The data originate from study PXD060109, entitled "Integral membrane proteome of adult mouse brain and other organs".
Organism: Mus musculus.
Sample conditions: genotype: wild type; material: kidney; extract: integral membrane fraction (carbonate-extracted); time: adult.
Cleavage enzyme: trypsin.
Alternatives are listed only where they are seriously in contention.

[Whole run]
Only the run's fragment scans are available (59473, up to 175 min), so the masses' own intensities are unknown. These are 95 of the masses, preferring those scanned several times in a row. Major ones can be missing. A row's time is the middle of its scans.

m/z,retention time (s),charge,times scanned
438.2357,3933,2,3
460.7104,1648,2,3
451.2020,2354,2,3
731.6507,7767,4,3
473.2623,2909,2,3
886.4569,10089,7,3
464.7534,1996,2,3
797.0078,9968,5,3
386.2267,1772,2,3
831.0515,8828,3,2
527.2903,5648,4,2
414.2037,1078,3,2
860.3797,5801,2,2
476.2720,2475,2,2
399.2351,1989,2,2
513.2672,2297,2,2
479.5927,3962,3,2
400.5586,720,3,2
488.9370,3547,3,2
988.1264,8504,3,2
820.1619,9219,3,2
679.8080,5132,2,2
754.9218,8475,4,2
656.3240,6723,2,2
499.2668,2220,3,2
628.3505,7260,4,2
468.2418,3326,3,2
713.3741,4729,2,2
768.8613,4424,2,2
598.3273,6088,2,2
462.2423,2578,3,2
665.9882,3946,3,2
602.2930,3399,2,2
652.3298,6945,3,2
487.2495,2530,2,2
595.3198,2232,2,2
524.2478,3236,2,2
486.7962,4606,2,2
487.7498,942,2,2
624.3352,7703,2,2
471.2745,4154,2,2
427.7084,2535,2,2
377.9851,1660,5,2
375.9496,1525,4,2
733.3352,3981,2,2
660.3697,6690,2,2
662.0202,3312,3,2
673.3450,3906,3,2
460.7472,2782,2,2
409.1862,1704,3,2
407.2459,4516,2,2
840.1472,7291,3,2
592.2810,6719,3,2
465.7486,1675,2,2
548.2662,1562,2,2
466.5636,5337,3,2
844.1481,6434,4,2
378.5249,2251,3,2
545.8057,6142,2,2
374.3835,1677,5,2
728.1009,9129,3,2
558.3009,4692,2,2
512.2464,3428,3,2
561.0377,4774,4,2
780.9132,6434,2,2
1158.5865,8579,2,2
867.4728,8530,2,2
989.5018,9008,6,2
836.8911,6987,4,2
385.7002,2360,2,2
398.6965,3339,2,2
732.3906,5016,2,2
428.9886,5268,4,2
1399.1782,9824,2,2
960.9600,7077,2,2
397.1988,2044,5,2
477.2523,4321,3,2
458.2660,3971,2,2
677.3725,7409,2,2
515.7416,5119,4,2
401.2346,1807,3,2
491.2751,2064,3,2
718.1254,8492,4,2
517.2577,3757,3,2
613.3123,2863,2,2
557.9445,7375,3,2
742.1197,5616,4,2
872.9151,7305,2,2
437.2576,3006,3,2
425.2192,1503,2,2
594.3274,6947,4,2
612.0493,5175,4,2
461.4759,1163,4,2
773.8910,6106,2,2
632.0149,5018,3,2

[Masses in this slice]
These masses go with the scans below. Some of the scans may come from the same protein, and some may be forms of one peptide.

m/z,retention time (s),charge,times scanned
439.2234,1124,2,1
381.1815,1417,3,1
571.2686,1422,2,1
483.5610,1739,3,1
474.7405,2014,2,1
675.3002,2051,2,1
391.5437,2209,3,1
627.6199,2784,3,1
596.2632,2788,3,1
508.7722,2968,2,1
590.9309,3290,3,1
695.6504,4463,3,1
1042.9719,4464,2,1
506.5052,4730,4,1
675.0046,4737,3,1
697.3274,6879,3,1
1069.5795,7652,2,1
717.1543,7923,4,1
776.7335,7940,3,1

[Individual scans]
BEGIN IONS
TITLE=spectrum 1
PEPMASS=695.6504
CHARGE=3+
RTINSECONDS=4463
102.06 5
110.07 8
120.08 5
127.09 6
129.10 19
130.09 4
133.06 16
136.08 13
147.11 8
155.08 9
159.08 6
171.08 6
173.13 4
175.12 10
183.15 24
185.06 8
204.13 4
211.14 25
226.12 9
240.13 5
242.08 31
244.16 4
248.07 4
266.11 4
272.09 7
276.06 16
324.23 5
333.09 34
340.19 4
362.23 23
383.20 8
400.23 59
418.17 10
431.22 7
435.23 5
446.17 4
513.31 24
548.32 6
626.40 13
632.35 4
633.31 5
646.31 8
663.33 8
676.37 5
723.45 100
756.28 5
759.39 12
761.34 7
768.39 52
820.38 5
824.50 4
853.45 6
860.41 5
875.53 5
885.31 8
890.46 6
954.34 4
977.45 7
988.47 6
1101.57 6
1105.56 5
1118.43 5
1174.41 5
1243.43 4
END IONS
What each peak is: 175.12 is y_1; 400.23 is y_4; 513.31 is y_5; 626.40 is y_6; 723.45 is y_7; 362.23 is y_7^2; 824.50 is y_8; 155.08 is b_2; 226.12 is b_3; 756.28 is b_8; 885.31 is b_9; 1174.41 is b_12; 383.20 is y_4-NH3; 954.34 is b_10-H2O; 1243.43 is b_13-H2O; 127.09 is a_2; 324.23 is int(PLL); 102.06 is imm. E
Ranked matches: {"GPAGNDDEESSDSTPLLPGAR": "almost certain"}
From: Sialin (Slc17a5, Q8BN82)

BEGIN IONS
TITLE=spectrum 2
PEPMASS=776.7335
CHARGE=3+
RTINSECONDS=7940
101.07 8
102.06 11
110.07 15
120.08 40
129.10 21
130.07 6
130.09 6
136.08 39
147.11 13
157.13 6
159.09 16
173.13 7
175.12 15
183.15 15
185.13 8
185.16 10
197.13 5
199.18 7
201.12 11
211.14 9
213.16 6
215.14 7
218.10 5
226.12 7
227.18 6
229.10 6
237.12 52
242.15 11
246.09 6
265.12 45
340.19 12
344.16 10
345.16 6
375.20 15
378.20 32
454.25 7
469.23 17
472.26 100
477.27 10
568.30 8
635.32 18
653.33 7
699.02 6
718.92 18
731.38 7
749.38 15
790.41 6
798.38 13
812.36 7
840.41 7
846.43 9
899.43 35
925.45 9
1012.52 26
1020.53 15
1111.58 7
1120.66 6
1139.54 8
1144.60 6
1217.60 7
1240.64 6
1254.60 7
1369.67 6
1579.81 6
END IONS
What each peak is: 147.11 is y_1; 375.20 is y_3; 472.26 is y_4; 635.32 is y_5; 798.38 is y_6; 899.43 is y_7; 1012.52 is y_8; 1111.58 is y_9; 1369.67 is y_11; 1579.81 is y_13; 790.41 is y_13^2; 265.12 is b_2; 378.20 is b_3; 477.27 is b_4; 749.38 is b_7; 846.43 is b_8; 1217.60 is b_11; 129.10 is y_1-H2O; 130.09 is y_1-NH3; 454.25 is y_4-H2O; 237.12 is a_2; 183.15 is int(PL-CO); 185.16 is int(LV-CO); 197.13 is int(IT-H2O); 211.14 is int(PL); 213.16 is int(LV); 215.14 is int(IT); 226.12 is int(QP); 340.19 is int(PLE); 469.23 is int(PLEE); 568.30 is int(PLEEV); 101.07 is imm. Q; 102.06 is imm. E; 136.08 is imm. Y
Ranked matches: {"TYLVSGQPLEEVITYYPPMK": "almost certain"}
From: Prostaglandin E synthase 2 (Ptges2, Q8BWM0)

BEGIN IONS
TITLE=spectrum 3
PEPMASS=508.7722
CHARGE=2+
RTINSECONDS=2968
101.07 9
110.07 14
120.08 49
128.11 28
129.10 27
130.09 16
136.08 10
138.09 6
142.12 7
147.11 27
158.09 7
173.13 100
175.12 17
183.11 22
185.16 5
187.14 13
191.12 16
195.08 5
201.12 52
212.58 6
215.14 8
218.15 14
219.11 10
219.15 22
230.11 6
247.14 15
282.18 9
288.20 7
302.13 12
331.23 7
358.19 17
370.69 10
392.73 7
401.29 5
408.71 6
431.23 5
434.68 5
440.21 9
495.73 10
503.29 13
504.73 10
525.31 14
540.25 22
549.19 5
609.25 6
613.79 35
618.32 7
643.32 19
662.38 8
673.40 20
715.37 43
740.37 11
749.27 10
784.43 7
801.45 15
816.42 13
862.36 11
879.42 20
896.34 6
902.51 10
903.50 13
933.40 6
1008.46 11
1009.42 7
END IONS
What each peak is: 175.12 is y_1; 288.20 is y_2; 503.29 is y_4; 618.32 is y_5; 715.37 is y_6; 358.19 is y_6^2; 816.42 is y_7; 408.71 is y_7^2; 201.12 is b_2; 158.09 is y_1-NH3; 183.11 is b_2-H2O; 173.13 is a_2
Ranked matches: {"SLTPDNTIR": "almost certain"}
From: Sialin (Slc17a5, Q8BN82)
Apparently also in the isolation window: VTVFAEGC(cam)HGHLAK, charge 3, m/z 509.26; its peaks: 147.11 is y_1; 218.15 is y_2; 331.23 is y_3; 525.31 is y_5; 879.42 is y_8; 1008.46 is y_9

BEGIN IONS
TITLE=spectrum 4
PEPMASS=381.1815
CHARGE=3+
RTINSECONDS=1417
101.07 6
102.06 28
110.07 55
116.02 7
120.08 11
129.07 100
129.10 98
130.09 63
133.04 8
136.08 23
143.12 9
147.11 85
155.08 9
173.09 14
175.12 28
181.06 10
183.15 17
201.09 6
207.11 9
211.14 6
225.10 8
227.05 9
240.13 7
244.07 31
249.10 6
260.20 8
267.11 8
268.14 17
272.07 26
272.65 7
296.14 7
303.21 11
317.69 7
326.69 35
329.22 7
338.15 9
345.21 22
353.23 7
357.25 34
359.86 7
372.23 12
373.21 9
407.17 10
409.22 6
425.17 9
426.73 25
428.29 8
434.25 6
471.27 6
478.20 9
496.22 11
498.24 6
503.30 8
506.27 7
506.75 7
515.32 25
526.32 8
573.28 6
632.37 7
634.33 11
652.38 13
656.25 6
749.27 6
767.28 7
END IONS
What each peak is: 147.11 is y_1; 260.20 is y_2; 357.25 is y_3; 428.29 is y_4; 515.32 is y_5; 652.38 is y_6; 326.69 is y_6^2; 426.73 is y_8^2; 506.75 is y_9^2; 129.10 is y_1-H2O; 130.09 is y_1-NH3; 317.69 is y_6-H2O^2; 498.24 is y_9-NH3^2; 272.07 is b_2-H2O; 767.28 is b_7-H2O; 102.06 is a_1; 296.14 is int(HSA); 338.15 is int(AEH); 110.07 is imm. H; 133.04 is imm. C(cam)
Ranked matches: {"EC(cam)AEHSAPIK": "almost certain"}
From: Sialin (Slc17a5, Q8BN82)

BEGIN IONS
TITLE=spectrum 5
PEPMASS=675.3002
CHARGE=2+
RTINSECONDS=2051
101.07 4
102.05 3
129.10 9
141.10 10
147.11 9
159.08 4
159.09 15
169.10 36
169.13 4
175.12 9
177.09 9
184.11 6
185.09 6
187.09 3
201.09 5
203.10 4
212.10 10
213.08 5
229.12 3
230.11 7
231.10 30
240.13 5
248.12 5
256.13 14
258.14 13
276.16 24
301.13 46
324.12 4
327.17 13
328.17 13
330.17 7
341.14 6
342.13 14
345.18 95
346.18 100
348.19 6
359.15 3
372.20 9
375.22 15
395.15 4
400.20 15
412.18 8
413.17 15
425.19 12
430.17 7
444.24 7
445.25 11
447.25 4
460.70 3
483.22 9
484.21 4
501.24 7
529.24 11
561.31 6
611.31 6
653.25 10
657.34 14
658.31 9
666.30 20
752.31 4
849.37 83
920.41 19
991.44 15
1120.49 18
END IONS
What each peak is: 175.12 is y_1; 653.25 is y_5; 752.31 is y_6; 849.37 is y_7; 425.19 is y_7^2; 920.41 is y_8; 460.70 is y_8^2; 991.44 is y_9; 1120.49 is y_10; 230.11 is b_2; 359.15 is b_3; 212.10 is b_2-H2O; 213.08 is b_2-NH3; 341.14 is b_3-H2O; 342.13 is b_3-NH3; 412.18 is b_4-H2O; 413.17 is b_4-NH3; 483.22 is b_5-H2O; 101.07 is a_1; 666.30 is prec-H2O^2; 240.13 is int(AAP); 102.05 is imm. E
Ranked matches: {"QTEAAPVC(cam)C(cam)SAR": "almost certain"}
From: Sialin (Slc17a5, Q8BN82)

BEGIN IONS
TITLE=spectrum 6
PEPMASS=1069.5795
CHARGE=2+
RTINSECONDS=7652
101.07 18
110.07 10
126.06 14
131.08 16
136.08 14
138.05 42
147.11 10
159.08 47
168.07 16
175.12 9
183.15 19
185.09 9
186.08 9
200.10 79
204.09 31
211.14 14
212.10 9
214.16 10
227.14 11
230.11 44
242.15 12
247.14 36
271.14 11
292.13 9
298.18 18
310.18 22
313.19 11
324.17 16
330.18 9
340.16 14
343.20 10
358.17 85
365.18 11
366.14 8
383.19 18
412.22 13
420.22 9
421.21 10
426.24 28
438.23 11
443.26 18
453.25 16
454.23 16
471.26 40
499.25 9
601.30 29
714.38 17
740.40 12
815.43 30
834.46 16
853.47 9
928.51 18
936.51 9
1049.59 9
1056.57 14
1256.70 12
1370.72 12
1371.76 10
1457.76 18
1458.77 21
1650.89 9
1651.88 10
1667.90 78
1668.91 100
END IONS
What each peak is: 147.11 is y_1; 310.18 is y_2; 438.23 is y_3; 601.30 is y_4; 714.38 is y_5; 815.43 is y_6; 928.51 is y_7; 1056.57 is y_8; 1256.70 is y_10; 1370.72 is y_11; 1457.76 is y_12; 1667.90 is y_14; 834.46 is y_14^2; 159.08 is b_2; 230.11 is b_3; 358.17 is b_4; 471.26 is b_5; 420.22 is y_3-H2O; 421.21 is y_3-NH3; 1650.89 is y_14-NH3; 212.10 is b_3-H2O; 340.16 is b_4-H2O; 453.25 is b_5-H2O; 454.23 is b_5-NH3; 131.08 is a_2; 330.18 is a_4; 443.26 is a_5; 183.15 is int(LP-CO); 200.10 is int(AQ); 211.14 is int(LP); 214.16 is int(QL-CO); 242.15 is int(QL); 271.14 is int(AAQ); 292.13 is int(YQ); 298.18 is int(PLS); 313.19 is int(AQL); 343.20 is int(QLT); 412.22 is int(PLSN); 499.25 is int(PLSNS); 101.07 is imm. Q; 136.08 is imm. Y; 1458.77 is y_12 iso1; 1651.88 is y_14-NH3 iso1; 1668.91 is y_14 iso1
Ranked matches: {"SAAQLPLSNSLQLTLYQYK": "almost certain"}
From: Prostaglandin E synthase 2 (Ptges2, Q8BWM0)

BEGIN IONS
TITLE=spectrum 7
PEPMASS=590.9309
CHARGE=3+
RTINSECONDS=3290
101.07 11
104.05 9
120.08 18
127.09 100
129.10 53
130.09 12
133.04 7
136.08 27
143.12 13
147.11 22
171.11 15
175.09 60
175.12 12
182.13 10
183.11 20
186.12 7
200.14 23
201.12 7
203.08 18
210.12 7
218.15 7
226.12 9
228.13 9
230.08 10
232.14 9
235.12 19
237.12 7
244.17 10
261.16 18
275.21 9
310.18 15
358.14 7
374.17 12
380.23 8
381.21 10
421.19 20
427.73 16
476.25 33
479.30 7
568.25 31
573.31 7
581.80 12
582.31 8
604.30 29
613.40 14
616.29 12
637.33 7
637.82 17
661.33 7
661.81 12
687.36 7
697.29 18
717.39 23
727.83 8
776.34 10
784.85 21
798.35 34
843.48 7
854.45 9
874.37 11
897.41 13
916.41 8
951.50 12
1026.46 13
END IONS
What each peak is: 147.11 is y_1; 261.16 is y_2; 421.19 is y_3; 568.25 is y_4; 697.29 is y_5; 798.35 is y_6; 897.41 is y_7; 1026.46 is y_8; 727.83 is y_12^2; 784.85 is y_13^2; 203.08 is b_2; 874.37 is b_8; 129.10 is y_1-H2O; 130.09 is y_1-NH3; 661.81 is y_11-NH3^2; 776.34 is y_13-NH3^2; 175.09 is a_2; 358.14 is int(NDQ); 101.07 is imm. Q; 104.05 is imm. M; 120.08 is imm. F; 133.04 is imm. C(cam)
Ranked matches: {"AMNDQGKEVTEFC(cam)NK": "almost certain"}
From: Prostaglandin E synthase 2 (Ptges2, Q8BWM0)

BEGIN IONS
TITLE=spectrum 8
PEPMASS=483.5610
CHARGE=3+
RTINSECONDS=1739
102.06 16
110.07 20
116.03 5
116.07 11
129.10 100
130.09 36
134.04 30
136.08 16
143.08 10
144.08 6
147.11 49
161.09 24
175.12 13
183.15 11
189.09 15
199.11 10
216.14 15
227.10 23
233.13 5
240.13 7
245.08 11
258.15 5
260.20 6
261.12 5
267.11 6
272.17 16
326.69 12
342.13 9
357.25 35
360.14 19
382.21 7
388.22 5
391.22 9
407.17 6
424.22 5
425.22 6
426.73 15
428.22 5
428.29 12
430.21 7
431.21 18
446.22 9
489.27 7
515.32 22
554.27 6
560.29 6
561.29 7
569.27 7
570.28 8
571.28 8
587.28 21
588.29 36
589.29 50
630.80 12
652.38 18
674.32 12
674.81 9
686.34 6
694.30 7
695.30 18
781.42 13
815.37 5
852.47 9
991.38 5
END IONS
Relative to scan 4, this peptide measures about 307.14 Da heavier. The peaks in common include scan 4's y_1, y_2, y_3, y_4, y_5, y_6, y_6^2 and y_8^2.
What each peak is: 147.11 is y_1; 260.20 is y_2; 357.25 is y_3; 428.29 is y_4; 515.32 is y_5; 652.38 is y_6; 326.69 is y_6^2; 781.42 is y_7; 391.22 is y_7^2; 426.73 is y_8^2; 630.80 is y_11^2; 674.32 is y_12^2; 189.09 is b_2; 446.22 is b_4; 129.10 is y_1-H2O; 130.09 is y_1-NH3; 382.21 is y_7-H2O^2; 428.22 is b_4-H2O; 161.09 is a_2; 102.06 is imm. E; 110.07 is imm. H
Ranked matches: {"TSKEC(triox)AEHSAPIK": "highly likely"}
From: Sialin (Slc17a5, Q8BN82)

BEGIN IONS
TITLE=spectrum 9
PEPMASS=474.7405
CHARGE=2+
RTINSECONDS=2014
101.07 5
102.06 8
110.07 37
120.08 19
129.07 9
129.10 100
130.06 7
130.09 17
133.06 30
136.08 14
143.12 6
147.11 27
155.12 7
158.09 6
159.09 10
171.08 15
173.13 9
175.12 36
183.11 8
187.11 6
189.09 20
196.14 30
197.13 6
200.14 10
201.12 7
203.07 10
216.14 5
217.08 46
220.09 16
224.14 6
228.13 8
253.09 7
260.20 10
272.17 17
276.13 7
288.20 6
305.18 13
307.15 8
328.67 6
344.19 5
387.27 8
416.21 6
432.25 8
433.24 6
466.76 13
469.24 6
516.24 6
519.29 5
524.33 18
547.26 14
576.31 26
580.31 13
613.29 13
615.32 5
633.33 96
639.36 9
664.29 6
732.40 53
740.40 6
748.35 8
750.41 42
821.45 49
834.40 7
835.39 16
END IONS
What each peak is: 175.12 is y_1; 432.25 is y_4; 519.29 is y_5; 576.31 is y_6; 633.33 is y_7; 732.40 is y_8; 217.08 is b_2; 158.09 is y_1-NH3; 615.32 is y_7-H2O; 189.09 is a_2
Ranked matches: {"TDVGGSGLSR": "almost certain"}
From: Isobutyryl-CoA dehydrogenase, mitochondrial (Acad8, Q9D7B6)
Apparently also in the isolation window: KAGIFQSAK, charge 2, m/z 475.28; its peaks: 147.11 is y_1; 200.14 is b_2; 305.18 is y_3; 433.24 is y_4; 580.31 is y_5; 750.41 is y_7; 821.45 is y_8

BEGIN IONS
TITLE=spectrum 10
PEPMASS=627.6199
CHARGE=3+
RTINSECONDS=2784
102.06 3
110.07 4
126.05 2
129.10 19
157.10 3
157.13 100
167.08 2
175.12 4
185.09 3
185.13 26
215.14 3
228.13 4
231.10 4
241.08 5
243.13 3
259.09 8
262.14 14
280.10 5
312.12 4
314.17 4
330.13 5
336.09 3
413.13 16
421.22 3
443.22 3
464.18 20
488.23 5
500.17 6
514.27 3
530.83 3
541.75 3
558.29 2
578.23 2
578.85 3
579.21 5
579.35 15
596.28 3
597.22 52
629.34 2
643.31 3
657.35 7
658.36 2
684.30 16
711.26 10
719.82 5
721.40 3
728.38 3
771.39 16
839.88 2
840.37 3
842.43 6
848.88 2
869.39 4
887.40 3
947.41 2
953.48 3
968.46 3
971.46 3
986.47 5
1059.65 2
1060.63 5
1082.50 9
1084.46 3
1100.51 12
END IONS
What each peak is: 262.14 is y_2; 413.13 is y_3; 500.17 is y_4; 597.22 is y_5; 711.26 is y_6; 1084.46 is y_9; 684.30 is y_12^2; 719.82 is y_13^2; 848.88 is y_15^2; 185.13 is b_2; 314.17 is b_3; 443.22 is b_4; 579.21 is y_5-H2O; 157.13 is a_2; 157.10 is int(PS-CO); 167.08 is int(PS-H2O); 185.09 is int(PS); 215.14 is int(IE-CO); 231.10 is int(EE-CO); 241.08 is int(EE-H2O); 243.13 is int(IE); 259.09 is int(EE); 280.10 is int(C(triox)K); 312.12 is int(EEA-H2O); 330.13 is int(EEA); 336.09 is int(PSC(triox)); 421.22 is int(PSVH); 464.18 is int(PSC(triox)K); 488.23 is int(HHVN); 657.35 is int(PSVHHV); 102.06 is imm. E; 110.07 is imm. H
Ranked matches: {"AIEEAPSVHHVNPSC(triox)KD": "highly likely"}
From: Prostaglandin E synthase 2 (Ptges2, Q8BWM0)

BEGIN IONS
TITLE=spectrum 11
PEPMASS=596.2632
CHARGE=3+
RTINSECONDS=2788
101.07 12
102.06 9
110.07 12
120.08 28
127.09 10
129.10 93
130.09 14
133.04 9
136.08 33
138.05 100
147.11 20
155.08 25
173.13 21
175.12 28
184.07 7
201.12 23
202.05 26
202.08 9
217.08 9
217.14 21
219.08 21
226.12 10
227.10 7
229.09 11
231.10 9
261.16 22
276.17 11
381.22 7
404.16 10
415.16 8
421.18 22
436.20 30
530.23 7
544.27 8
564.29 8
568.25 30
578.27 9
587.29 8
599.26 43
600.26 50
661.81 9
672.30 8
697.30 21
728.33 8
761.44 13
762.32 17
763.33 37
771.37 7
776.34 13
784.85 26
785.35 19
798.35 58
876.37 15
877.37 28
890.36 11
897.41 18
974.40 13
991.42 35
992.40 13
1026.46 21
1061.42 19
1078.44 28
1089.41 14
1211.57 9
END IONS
Against scan 7, the neutral mass is about 16.00 Da heavier. Recurring here: that scan's y_2, y_3, y_4, y_5, y_6, y_7, y_8 and y_13^2. Shifted by that mass: scan 7's b_2 to 219.08, b_8 to 890.36.
What each peak is: 147.11 is y_1; 261.16 is y_2; 421.18 is y_3; 568.25 is y_4; 697.30 is y_5; 798.35 is y_6; 897.41 is y_7; 1026.46 is y_8; 1211.57 is y_10; 784.85 is y_13^2; 219.08 is b_2; 890.36 is b_8; 129.10 is y_1-H2O; 130.09 is y_1-NH3; 404.16 is y_3-NH3; 661.81 is y_11-NH3^2; 776.34 is y_13-NH3^2; 155.08 is b_2-CH4SO; 415.16 is int(NDQG); 101.07 is imm. Q; 102.06 is imm. E; 120.08 is imm. F; 133.04 is imm. C(cam)
Ranked matches: {"AM(ox)NDQGKEVTEFC(cam)NK": "almost certain"}
From: Prostaglandin E synthase 2 (Ptges2, Q8BWM0)

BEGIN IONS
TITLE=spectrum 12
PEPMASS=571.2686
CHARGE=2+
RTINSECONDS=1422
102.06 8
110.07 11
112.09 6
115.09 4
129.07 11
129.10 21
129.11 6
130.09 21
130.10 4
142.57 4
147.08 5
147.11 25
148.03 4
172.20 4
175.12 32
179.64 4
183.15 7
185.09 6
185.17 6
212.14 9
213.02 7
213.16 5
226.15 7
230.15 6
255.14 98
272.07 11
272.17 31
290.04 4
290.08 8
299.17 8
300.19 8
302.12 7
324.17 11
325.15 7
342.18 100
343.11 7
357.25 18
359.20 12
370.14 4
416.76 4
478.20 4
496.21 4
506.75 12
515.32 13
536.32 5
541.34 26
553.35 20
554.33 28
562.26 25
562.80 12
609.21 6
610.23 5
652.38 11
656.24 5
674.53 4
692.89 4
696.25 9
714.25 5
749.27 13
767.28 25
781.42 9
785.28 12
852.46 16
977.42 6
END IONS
Same neutral mass as scan 4, at another charge and at about the same time. Shared peaks include scan 4's y_1, y_3, y_5, y_6 and y_9^2.
What each peak is: 147.11 is y_1; 357.25 is y_3; 515.32 is y_5; 652.38 is y_6; 781.42 is y_7; 852.46 is y_8; 506.75 is y_9^2; 290.08 is b_2; 714.25 is b_6; 129.10 is y_1-H2O; 130.09 is y_1-NH3; 272.07 is b_2-H2O; 343.11 is b_3-H2O; 609.21 is b_5-H2O; 696.25 is b_6-H2O; 767.28 is b_7-H2O; 977.42 is b_9-H2O; 102.06 is a_1; 562.26 is prec-H2O^2; 110.07 is imm. H
Ranked matches: {"EC(cam)AEHSAPIK": "almost certain"}
From: Sialin (Slc17a5, Q8BN82)

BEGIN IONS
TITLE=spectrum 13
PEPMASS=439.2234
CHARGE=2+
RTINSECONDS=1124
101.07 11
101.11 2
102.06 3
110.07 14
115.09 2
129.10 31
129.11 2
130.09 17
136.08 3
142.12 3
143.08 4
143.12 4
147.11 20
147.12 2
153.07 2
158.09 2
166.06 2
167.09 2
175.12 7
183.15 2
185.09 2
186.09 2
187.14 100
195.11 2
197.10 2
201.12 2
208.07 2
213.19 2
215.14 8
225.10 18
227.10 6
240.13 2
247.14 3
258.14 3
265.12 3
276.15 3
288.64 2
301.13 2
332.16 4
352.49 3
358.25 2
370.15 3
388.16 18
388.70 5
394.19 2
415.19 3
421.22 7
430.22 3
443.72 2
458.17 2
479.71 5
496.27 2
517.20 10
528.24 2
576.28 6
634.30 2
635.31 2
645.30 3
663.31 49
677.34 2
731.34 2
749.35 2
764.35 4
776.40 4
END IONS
What each peak is: 147.11 is y_1; 276.15 is y_2; 576.28 is y_4; 288.64 is y_4^2; 663.31 is y_5; 332.16 is y_5^2; 776.40 is y_6; 388.70 is y_6^2; 215.14 is b_2; 731.34 is b_6; 129.10 is y_1-H2O; 130.09 is y_1-NH3; 258.14 is y_2-H2O; 645.30 is y_5-H2O; 421.22 is b_4-H2O; 187.14 is a_2; 430.22 is prec-H2O^2; 197.10 is int(SH-CO); 201.12 is int(IS); 225.10 is int(SH); 301.13 is int(HY); 370.15 is int(SHY-H2O); 388.16 is int(SHY); 517.20 is int(SHYE); 101.11 is imm. K; 102.06 is imm. E; 110.07 is imm. H; 136.08 is imm. Y
Ranked matches: {"TISHYEK": "highly likely"}
From: Sialin (Slc17a5, Q8BN82)

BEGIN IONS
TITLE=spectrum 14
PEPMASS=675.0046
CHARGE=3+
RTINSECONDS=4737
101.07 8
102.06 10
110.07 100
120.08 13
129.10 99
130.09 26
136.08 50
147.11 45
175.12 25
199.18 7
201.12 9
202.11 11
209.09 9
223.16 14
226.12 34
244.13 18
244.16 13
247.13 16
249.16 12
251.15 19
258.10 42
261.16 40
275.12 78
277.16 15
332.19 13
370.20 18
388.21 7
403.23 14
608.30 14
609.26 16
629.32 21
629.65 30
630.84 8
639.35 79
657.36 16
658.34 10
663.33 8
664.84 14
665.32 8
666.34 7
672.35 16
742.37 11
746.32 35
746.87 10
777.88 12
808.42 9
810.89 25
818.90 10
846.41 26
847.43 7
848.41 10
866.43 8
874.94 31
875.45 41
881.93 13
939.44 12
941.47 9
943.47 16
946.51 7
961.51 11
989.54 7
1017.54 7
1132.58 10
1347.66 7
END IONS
What each peak is: 147.11 is y_1; 261.16 is y_2; 332.19 is y_3; 403.23 is y_4; 808.42 is y_7; 639.35 is y_11^2; 874.94 is y_15^2; 943.47 is y_16^2; 629.32 is y_16^3; 275.12 is b_2; 388.21 is b_3; 746.32 is b_6; 608.30 is b_10^2; 664.84 is b_11^2; 810.89 is b_13^2; 846.41 is b_14^2; 881.93 is b_15^2; 129.10 is y_1-H2O; 130.09 is y_1-NH3; 244.13 is y_2-NH3; 630.84 is y_11-NH3^2; 866.43 is y_15-NH3^2; 370.20 is b_3-H2O; 247.13 is a_2; 223.16 is int(HL-CO); 249.16 is int(LY-CO); 251.15 is int(HL); 277.16 is int(LY); 101.07 is imm. Q; 102.06 is imm. E; 110.07 is imm. H; 136.08 is imm. Y; 629.65 is y_16^3 iso1; 875.45 is y_15^2 iso1
Ranked matches: {"HHLQDDVRVDLYEAANK": "almost certain"}
From: Prostaglandin E synthase 2 (Ptges2, Q8BWM0)

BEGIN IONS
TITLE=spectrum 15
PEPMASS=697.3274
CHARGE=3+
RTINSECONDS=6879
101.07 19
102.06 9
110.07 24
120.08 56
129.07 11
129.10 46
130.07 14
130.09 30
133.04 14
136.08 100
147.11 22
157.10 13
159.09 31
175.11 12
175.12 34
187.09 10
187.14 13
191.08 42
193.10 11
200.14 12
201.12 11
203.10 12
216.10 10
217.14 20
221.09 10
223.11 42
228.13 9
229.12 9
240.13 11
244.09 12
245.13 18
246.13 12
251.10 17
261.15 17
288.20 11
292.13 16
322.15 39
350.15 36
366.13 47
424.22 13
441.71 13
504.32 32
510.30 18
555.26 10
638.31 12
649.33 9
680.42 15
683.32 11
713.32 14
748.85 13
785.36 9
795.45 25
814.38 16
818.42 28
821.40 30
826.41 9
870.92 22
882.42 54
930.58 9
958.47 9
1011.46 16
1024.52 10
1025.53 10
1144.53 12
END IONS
What each peak is: 147.11 is y_1; 261.15 is y_3; 424.22 is y_4; 555.26 is y_5; 683.32 is y_6; 882.42 is y_8; 441.71 is y_8^2; 1011.46 is y_9; 748.85 is y_13^2; 814.38 is y_14^2; 870.92 is y_15^2; 350.15 is b_2; 129.10 is y_1-H2O; 130.09 is y_1-NH3; 322.15 is a_2; 101.07 is imm. Q; 102.06 is imm. E; 136.08 is imm. Y; 159.09 is imm. W
Ranked matches: {"YWLMLDEKEAQQMYGGK": "almost certain"}
From: Prostaglandin E synthase 2 (Ptges2, Q8BWM0)

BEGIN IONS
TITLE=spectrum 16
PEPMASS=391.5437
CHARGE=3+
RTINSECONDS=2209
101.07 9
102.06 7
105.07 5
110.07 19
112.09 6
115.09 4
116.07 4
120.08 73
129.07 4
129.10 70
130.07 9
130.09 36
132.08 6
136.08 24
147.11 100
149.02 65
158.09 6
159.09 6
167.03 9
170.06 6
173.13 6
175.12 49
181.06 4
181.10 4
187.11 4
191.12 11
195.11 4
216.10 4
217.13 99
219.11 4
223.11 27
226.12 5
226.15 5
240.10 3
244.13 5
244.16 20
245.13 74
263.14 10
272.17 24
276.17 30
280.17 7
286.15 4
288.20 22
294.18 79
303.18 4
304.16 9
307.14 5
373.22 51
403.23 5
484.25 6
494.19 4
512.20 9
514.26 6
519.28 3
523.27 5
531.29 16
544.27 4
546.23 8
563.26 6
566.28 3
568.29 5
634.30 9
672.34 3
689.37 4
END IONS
What each peak is: 175.12 is y_1; 276.17 is y_2; 373.22 is y_3; 187.11 is y_3^2; 672.34 is b_6; 158.09 is y_1-NH3; 484.25 is y_4-NH3; 286.15 is y_5-NH3^2; 514.26 is y_9-NH3^2; 568.29 is b_5-NH3; 101.07 is imm. Q; 112.09 is imm. R-NH3; 159.09 is imm. W
Ranked matches: {"KVGWNSQPTR": "highly likely"}
From: Isobutyryl-CoA dehydrogenase, mitochondrial (Acad8, Q9D7B6)

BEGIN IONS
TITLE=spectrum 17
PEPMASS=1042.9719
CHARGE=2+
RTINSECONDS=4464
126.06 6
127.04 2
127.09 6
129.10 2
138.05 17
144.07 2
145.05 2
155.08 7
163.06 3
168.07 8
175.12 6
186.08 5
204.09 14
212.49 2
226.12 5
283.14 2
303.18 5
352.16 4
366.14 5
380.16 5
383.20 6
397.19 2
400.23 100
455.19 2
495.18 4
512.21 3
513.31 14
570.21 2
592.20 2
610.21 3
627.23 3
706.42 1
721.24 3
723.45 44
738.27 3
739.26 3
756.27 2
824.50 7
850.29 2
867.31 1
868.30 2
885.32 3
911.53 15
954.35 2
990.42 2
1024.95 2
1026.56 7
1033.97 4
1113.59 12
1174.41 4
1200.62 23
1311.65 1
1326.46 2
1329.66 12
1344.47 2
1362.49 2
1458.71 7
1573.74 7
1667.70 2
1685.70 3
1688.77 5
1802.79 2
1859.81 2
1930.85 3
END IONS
The same neutral mass as scan 1, at another charge and at about the same time. The peaks in common include that scan's b_8, b_9, b_12, y_1, y_4, y_5, y_7 and y_8.
What each peak is: 175.12 is y_1; 303.18 is y_3; 400.23 is y_4; 513.31 is y_5; 723.45 is y_7; 824.50 is y_8; 911.53 is y_9; 1026.56 is y_10; 1113.59 is y_11; 1200.62 is y_12; 1329.66 is y_13; 1458.71 is y_14; 1573.74 is y_15; 1688.77 is y_16; 1802.79 is y_17; 1859.81 is y_18; 1930.85 is y_19; 155.08 is b_2; 226.12 is b_3; 283.14 is b_4; 397.19 is b_5; 512.21 is b_6; 627.23 is b_7; 756.27 is b_8; 885.32 is b_9; 1174.41 is b_12; 1362.49 is b_14; 1685.70 is b_17; 383.20 is y_4-NH3; 706.42 is y_7-NH3; 1311.65 is y_13-H2O; 380.16 is b_5-NH3; 495.18 is b_6-NH3; 610.21 is b_7-NH3; 738.27 is b_8-H2O; 739.26 is b_8-NH3; 867.31 is b_9-H2O; 868.30 is b_9-NH3; 954.35 is b_10-H2O; 1344.47 is b_14-H2O; 1667.70 is b_17-H2O; 127.09 is a_2; 1033.97 is prec-H2O^2; 455.19 is int(PAGND); 570.21 is int(PAGNDD)
Ranked matches: {"GPAGNDDEESSDSTPLLPGAR": "almost certain"}
From: Sialin (Slc17a5, Q8BN82)

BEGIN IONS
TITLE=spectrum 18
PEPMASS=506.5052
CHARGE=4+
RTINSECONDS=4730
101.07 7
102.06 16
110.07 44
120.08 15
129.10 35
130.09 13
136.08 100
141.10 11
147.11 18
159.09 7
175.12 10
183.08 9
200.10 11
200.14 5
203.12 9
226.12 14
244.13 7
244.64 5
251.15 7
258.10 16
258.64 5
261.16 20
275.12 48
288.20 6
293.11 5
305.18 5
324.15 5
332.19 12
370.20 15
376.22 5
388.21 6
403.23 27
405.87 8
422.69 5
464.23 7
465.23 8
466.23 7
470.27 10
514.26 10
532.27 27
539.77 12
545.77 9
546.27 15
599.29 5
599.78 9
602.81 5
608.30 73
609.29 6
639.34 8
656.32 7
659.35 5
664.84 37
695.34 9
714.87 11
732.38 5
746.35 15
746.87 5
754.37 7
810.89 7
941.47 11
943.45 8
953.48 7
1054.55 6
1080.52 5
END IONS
The same neutral mass as scan 14, at another charge and at about the same time. Recurring here: scan 14's b_10^2, b_11^2, b_13^2, y_1, y_2, y_3, y_4 and y_11^2.
What each peak is: 147.11 is y_1; 261.16 is y_2; 332.19 is y_3; 403.23 is y_4; 532.27 is y_5; 695.34 is y_6; 639.34 is y_11^2; 754.37 is y_13^2; 275.12 is b_2; 388.21 is b_3; 258.64 is b_4^2; 608.30 is b_10^2; 405.87 is b_10^3; 664.84 is b_11^2; 810.89 is b_13^2; 129.10 is y_1-H2O; 130.09 is y_1-NH3; 244.13 is y_2-NH3; 514.26 is y_5-H2O; 370.20 is b_3-H2O; 599.29 is b_10-H2O^2; 599.78 is b_10-NH3^2; 656.32 is b_11-NH3^2; 251.15 is int(HL); 293.11 is int(YE); 470.27 is int(DVRV); 101.07 is imm. Q; 102.06 is imm. E; 110.07 is imm. H; 136.08 is imm. Y
Ranked matches: {"HHLQDDVRVDLYEAANK": "almost certain"}
From: Prostaglandin E synthase 2 (Ptges2, Q8BWM0)

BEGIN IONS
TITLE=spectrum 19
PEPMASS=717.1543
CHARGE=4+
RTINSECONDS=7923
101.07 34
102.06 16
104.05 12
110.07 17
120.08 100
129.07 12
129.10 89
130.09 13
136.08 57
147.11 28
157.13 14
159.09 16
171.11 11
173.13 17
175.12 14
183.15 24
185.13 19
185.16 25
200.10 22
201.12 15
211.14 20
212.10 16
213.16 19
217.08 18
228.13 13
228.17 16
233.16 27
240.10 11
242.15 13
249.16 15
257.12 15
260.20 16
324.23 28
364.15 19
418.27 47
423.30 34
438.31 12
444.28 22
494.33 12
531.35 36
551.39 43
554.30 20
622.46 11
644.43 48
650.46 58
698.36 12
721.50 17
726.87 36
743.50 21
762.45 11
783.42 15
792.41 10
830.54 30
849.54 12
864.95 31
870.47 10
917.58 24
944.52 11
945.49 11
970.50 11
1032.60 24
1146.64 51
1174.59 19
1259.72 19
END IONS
What each peak is: 147.11 is y_1; 260.20 is y_2; 418.27 is y_4; 531.35 is y_5; 644.43 is y_6; 743.50 is y_7; 830.54 is y_8; 917.58 is y_9; 1032.60 is y_10; 1146.64 is y_11; 1259.72 is y_12; 944.52 is y_18^2; 228.17 is b_2; 438.31 is b_4; 551.39 is b_5; 650.46 is b_6; 721.50 is b_7; 129.10 is y_1-H2O; 130.09 is y_1-NH3; 201.12 is y_4-NH3^2; 211.14 is b_2-NH3; 622.46 is a_6; 324.23 is int(PIL); 423.30 is int(VPIL); 494.33 is int(PILVA); 101.07 is imm. Q; 102.06 is imm. E
Ranked matches: {"KVPILVAQEGDSLQQLNDSSVIISALK": "almost certain"}
From: Prostaglandin E synthase 2 (Ptges2, Q8BWM0)

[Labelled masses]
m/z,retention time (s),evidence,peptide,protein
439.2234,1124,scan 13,TISHYEK,Slc17a5
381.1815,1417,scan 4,EC(cam)AEHSAPIK,Slc17a5
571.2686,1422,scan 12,EC(cam)AEHSAPIK,Slc17a5
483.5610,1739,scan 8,TSKEC(triox)AEHSAPIK,Slc17a5
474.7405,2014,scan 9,TDVGGSGLSR,Acad8
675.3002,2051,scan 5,QTEAAPVC(cam)C(cam)SAR,Slc17a5
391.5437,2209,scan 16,KVGWNSQPTR,Acad8
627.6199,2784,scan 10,AIEEAPSVHHVNPSC(triox)KD,Ptges2
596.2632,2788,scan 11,AM(ox)NDQGKEVTEFC(cam)NK,Ptges2
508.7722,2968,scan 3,SLTPDNTIR,Slc17a5
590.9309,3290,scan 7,AMNDQGKEVTEFC(cam)NK,Ptges2
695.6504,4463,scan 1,GPAGNDDEESSDSTPLLPGAR,Slc17a5
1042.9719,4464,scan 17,GPAGNDDEESSDSTPLLPGAR,Slc17a5
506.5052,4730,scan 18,HHLQDDVRVDLYEAANK,Ptges2
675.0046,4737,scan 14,HHLQDDVRVDLYEAANK,Ptges2
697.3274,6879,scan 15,YWLMLDEKEAQQMYGGK,Ptges2
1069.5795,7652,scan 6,SAAQLPLSNSLQLTLYQYK,Ptges2
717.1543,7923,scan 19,KVPILVAQEGDSLQQLNDSSVIISALK,Ptges2
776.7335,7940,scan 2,TYLVSGQPLEEVITYYPPMK,Ptges2

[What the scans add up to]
- Scans 1, 3, 4, 5, 8, 12, 13 and 17: 6 peptides of Sialin (Slc17a5, Q8BN82). These scans cover residues 7-39, 79-91, 257-263 and 446-454 of its 495 residues.
- Scans 2, 6, 7, 10, 11, 14, 15, 18 and 19: 7 peptides of Prostaglandin E synthase 2 (Ptges2, Q8BWM0). These scans cover residues 89-107, 146-224, 296-312 and 368-384 of its 384 residues.
- Scans 9 and 16: 2 peptides of Isobutyryl-CoA dehydrogenase, mitochondrial (Acad8, Q9D7B6). These scans cover residues 91-100 and 233-242 of its 413 residues.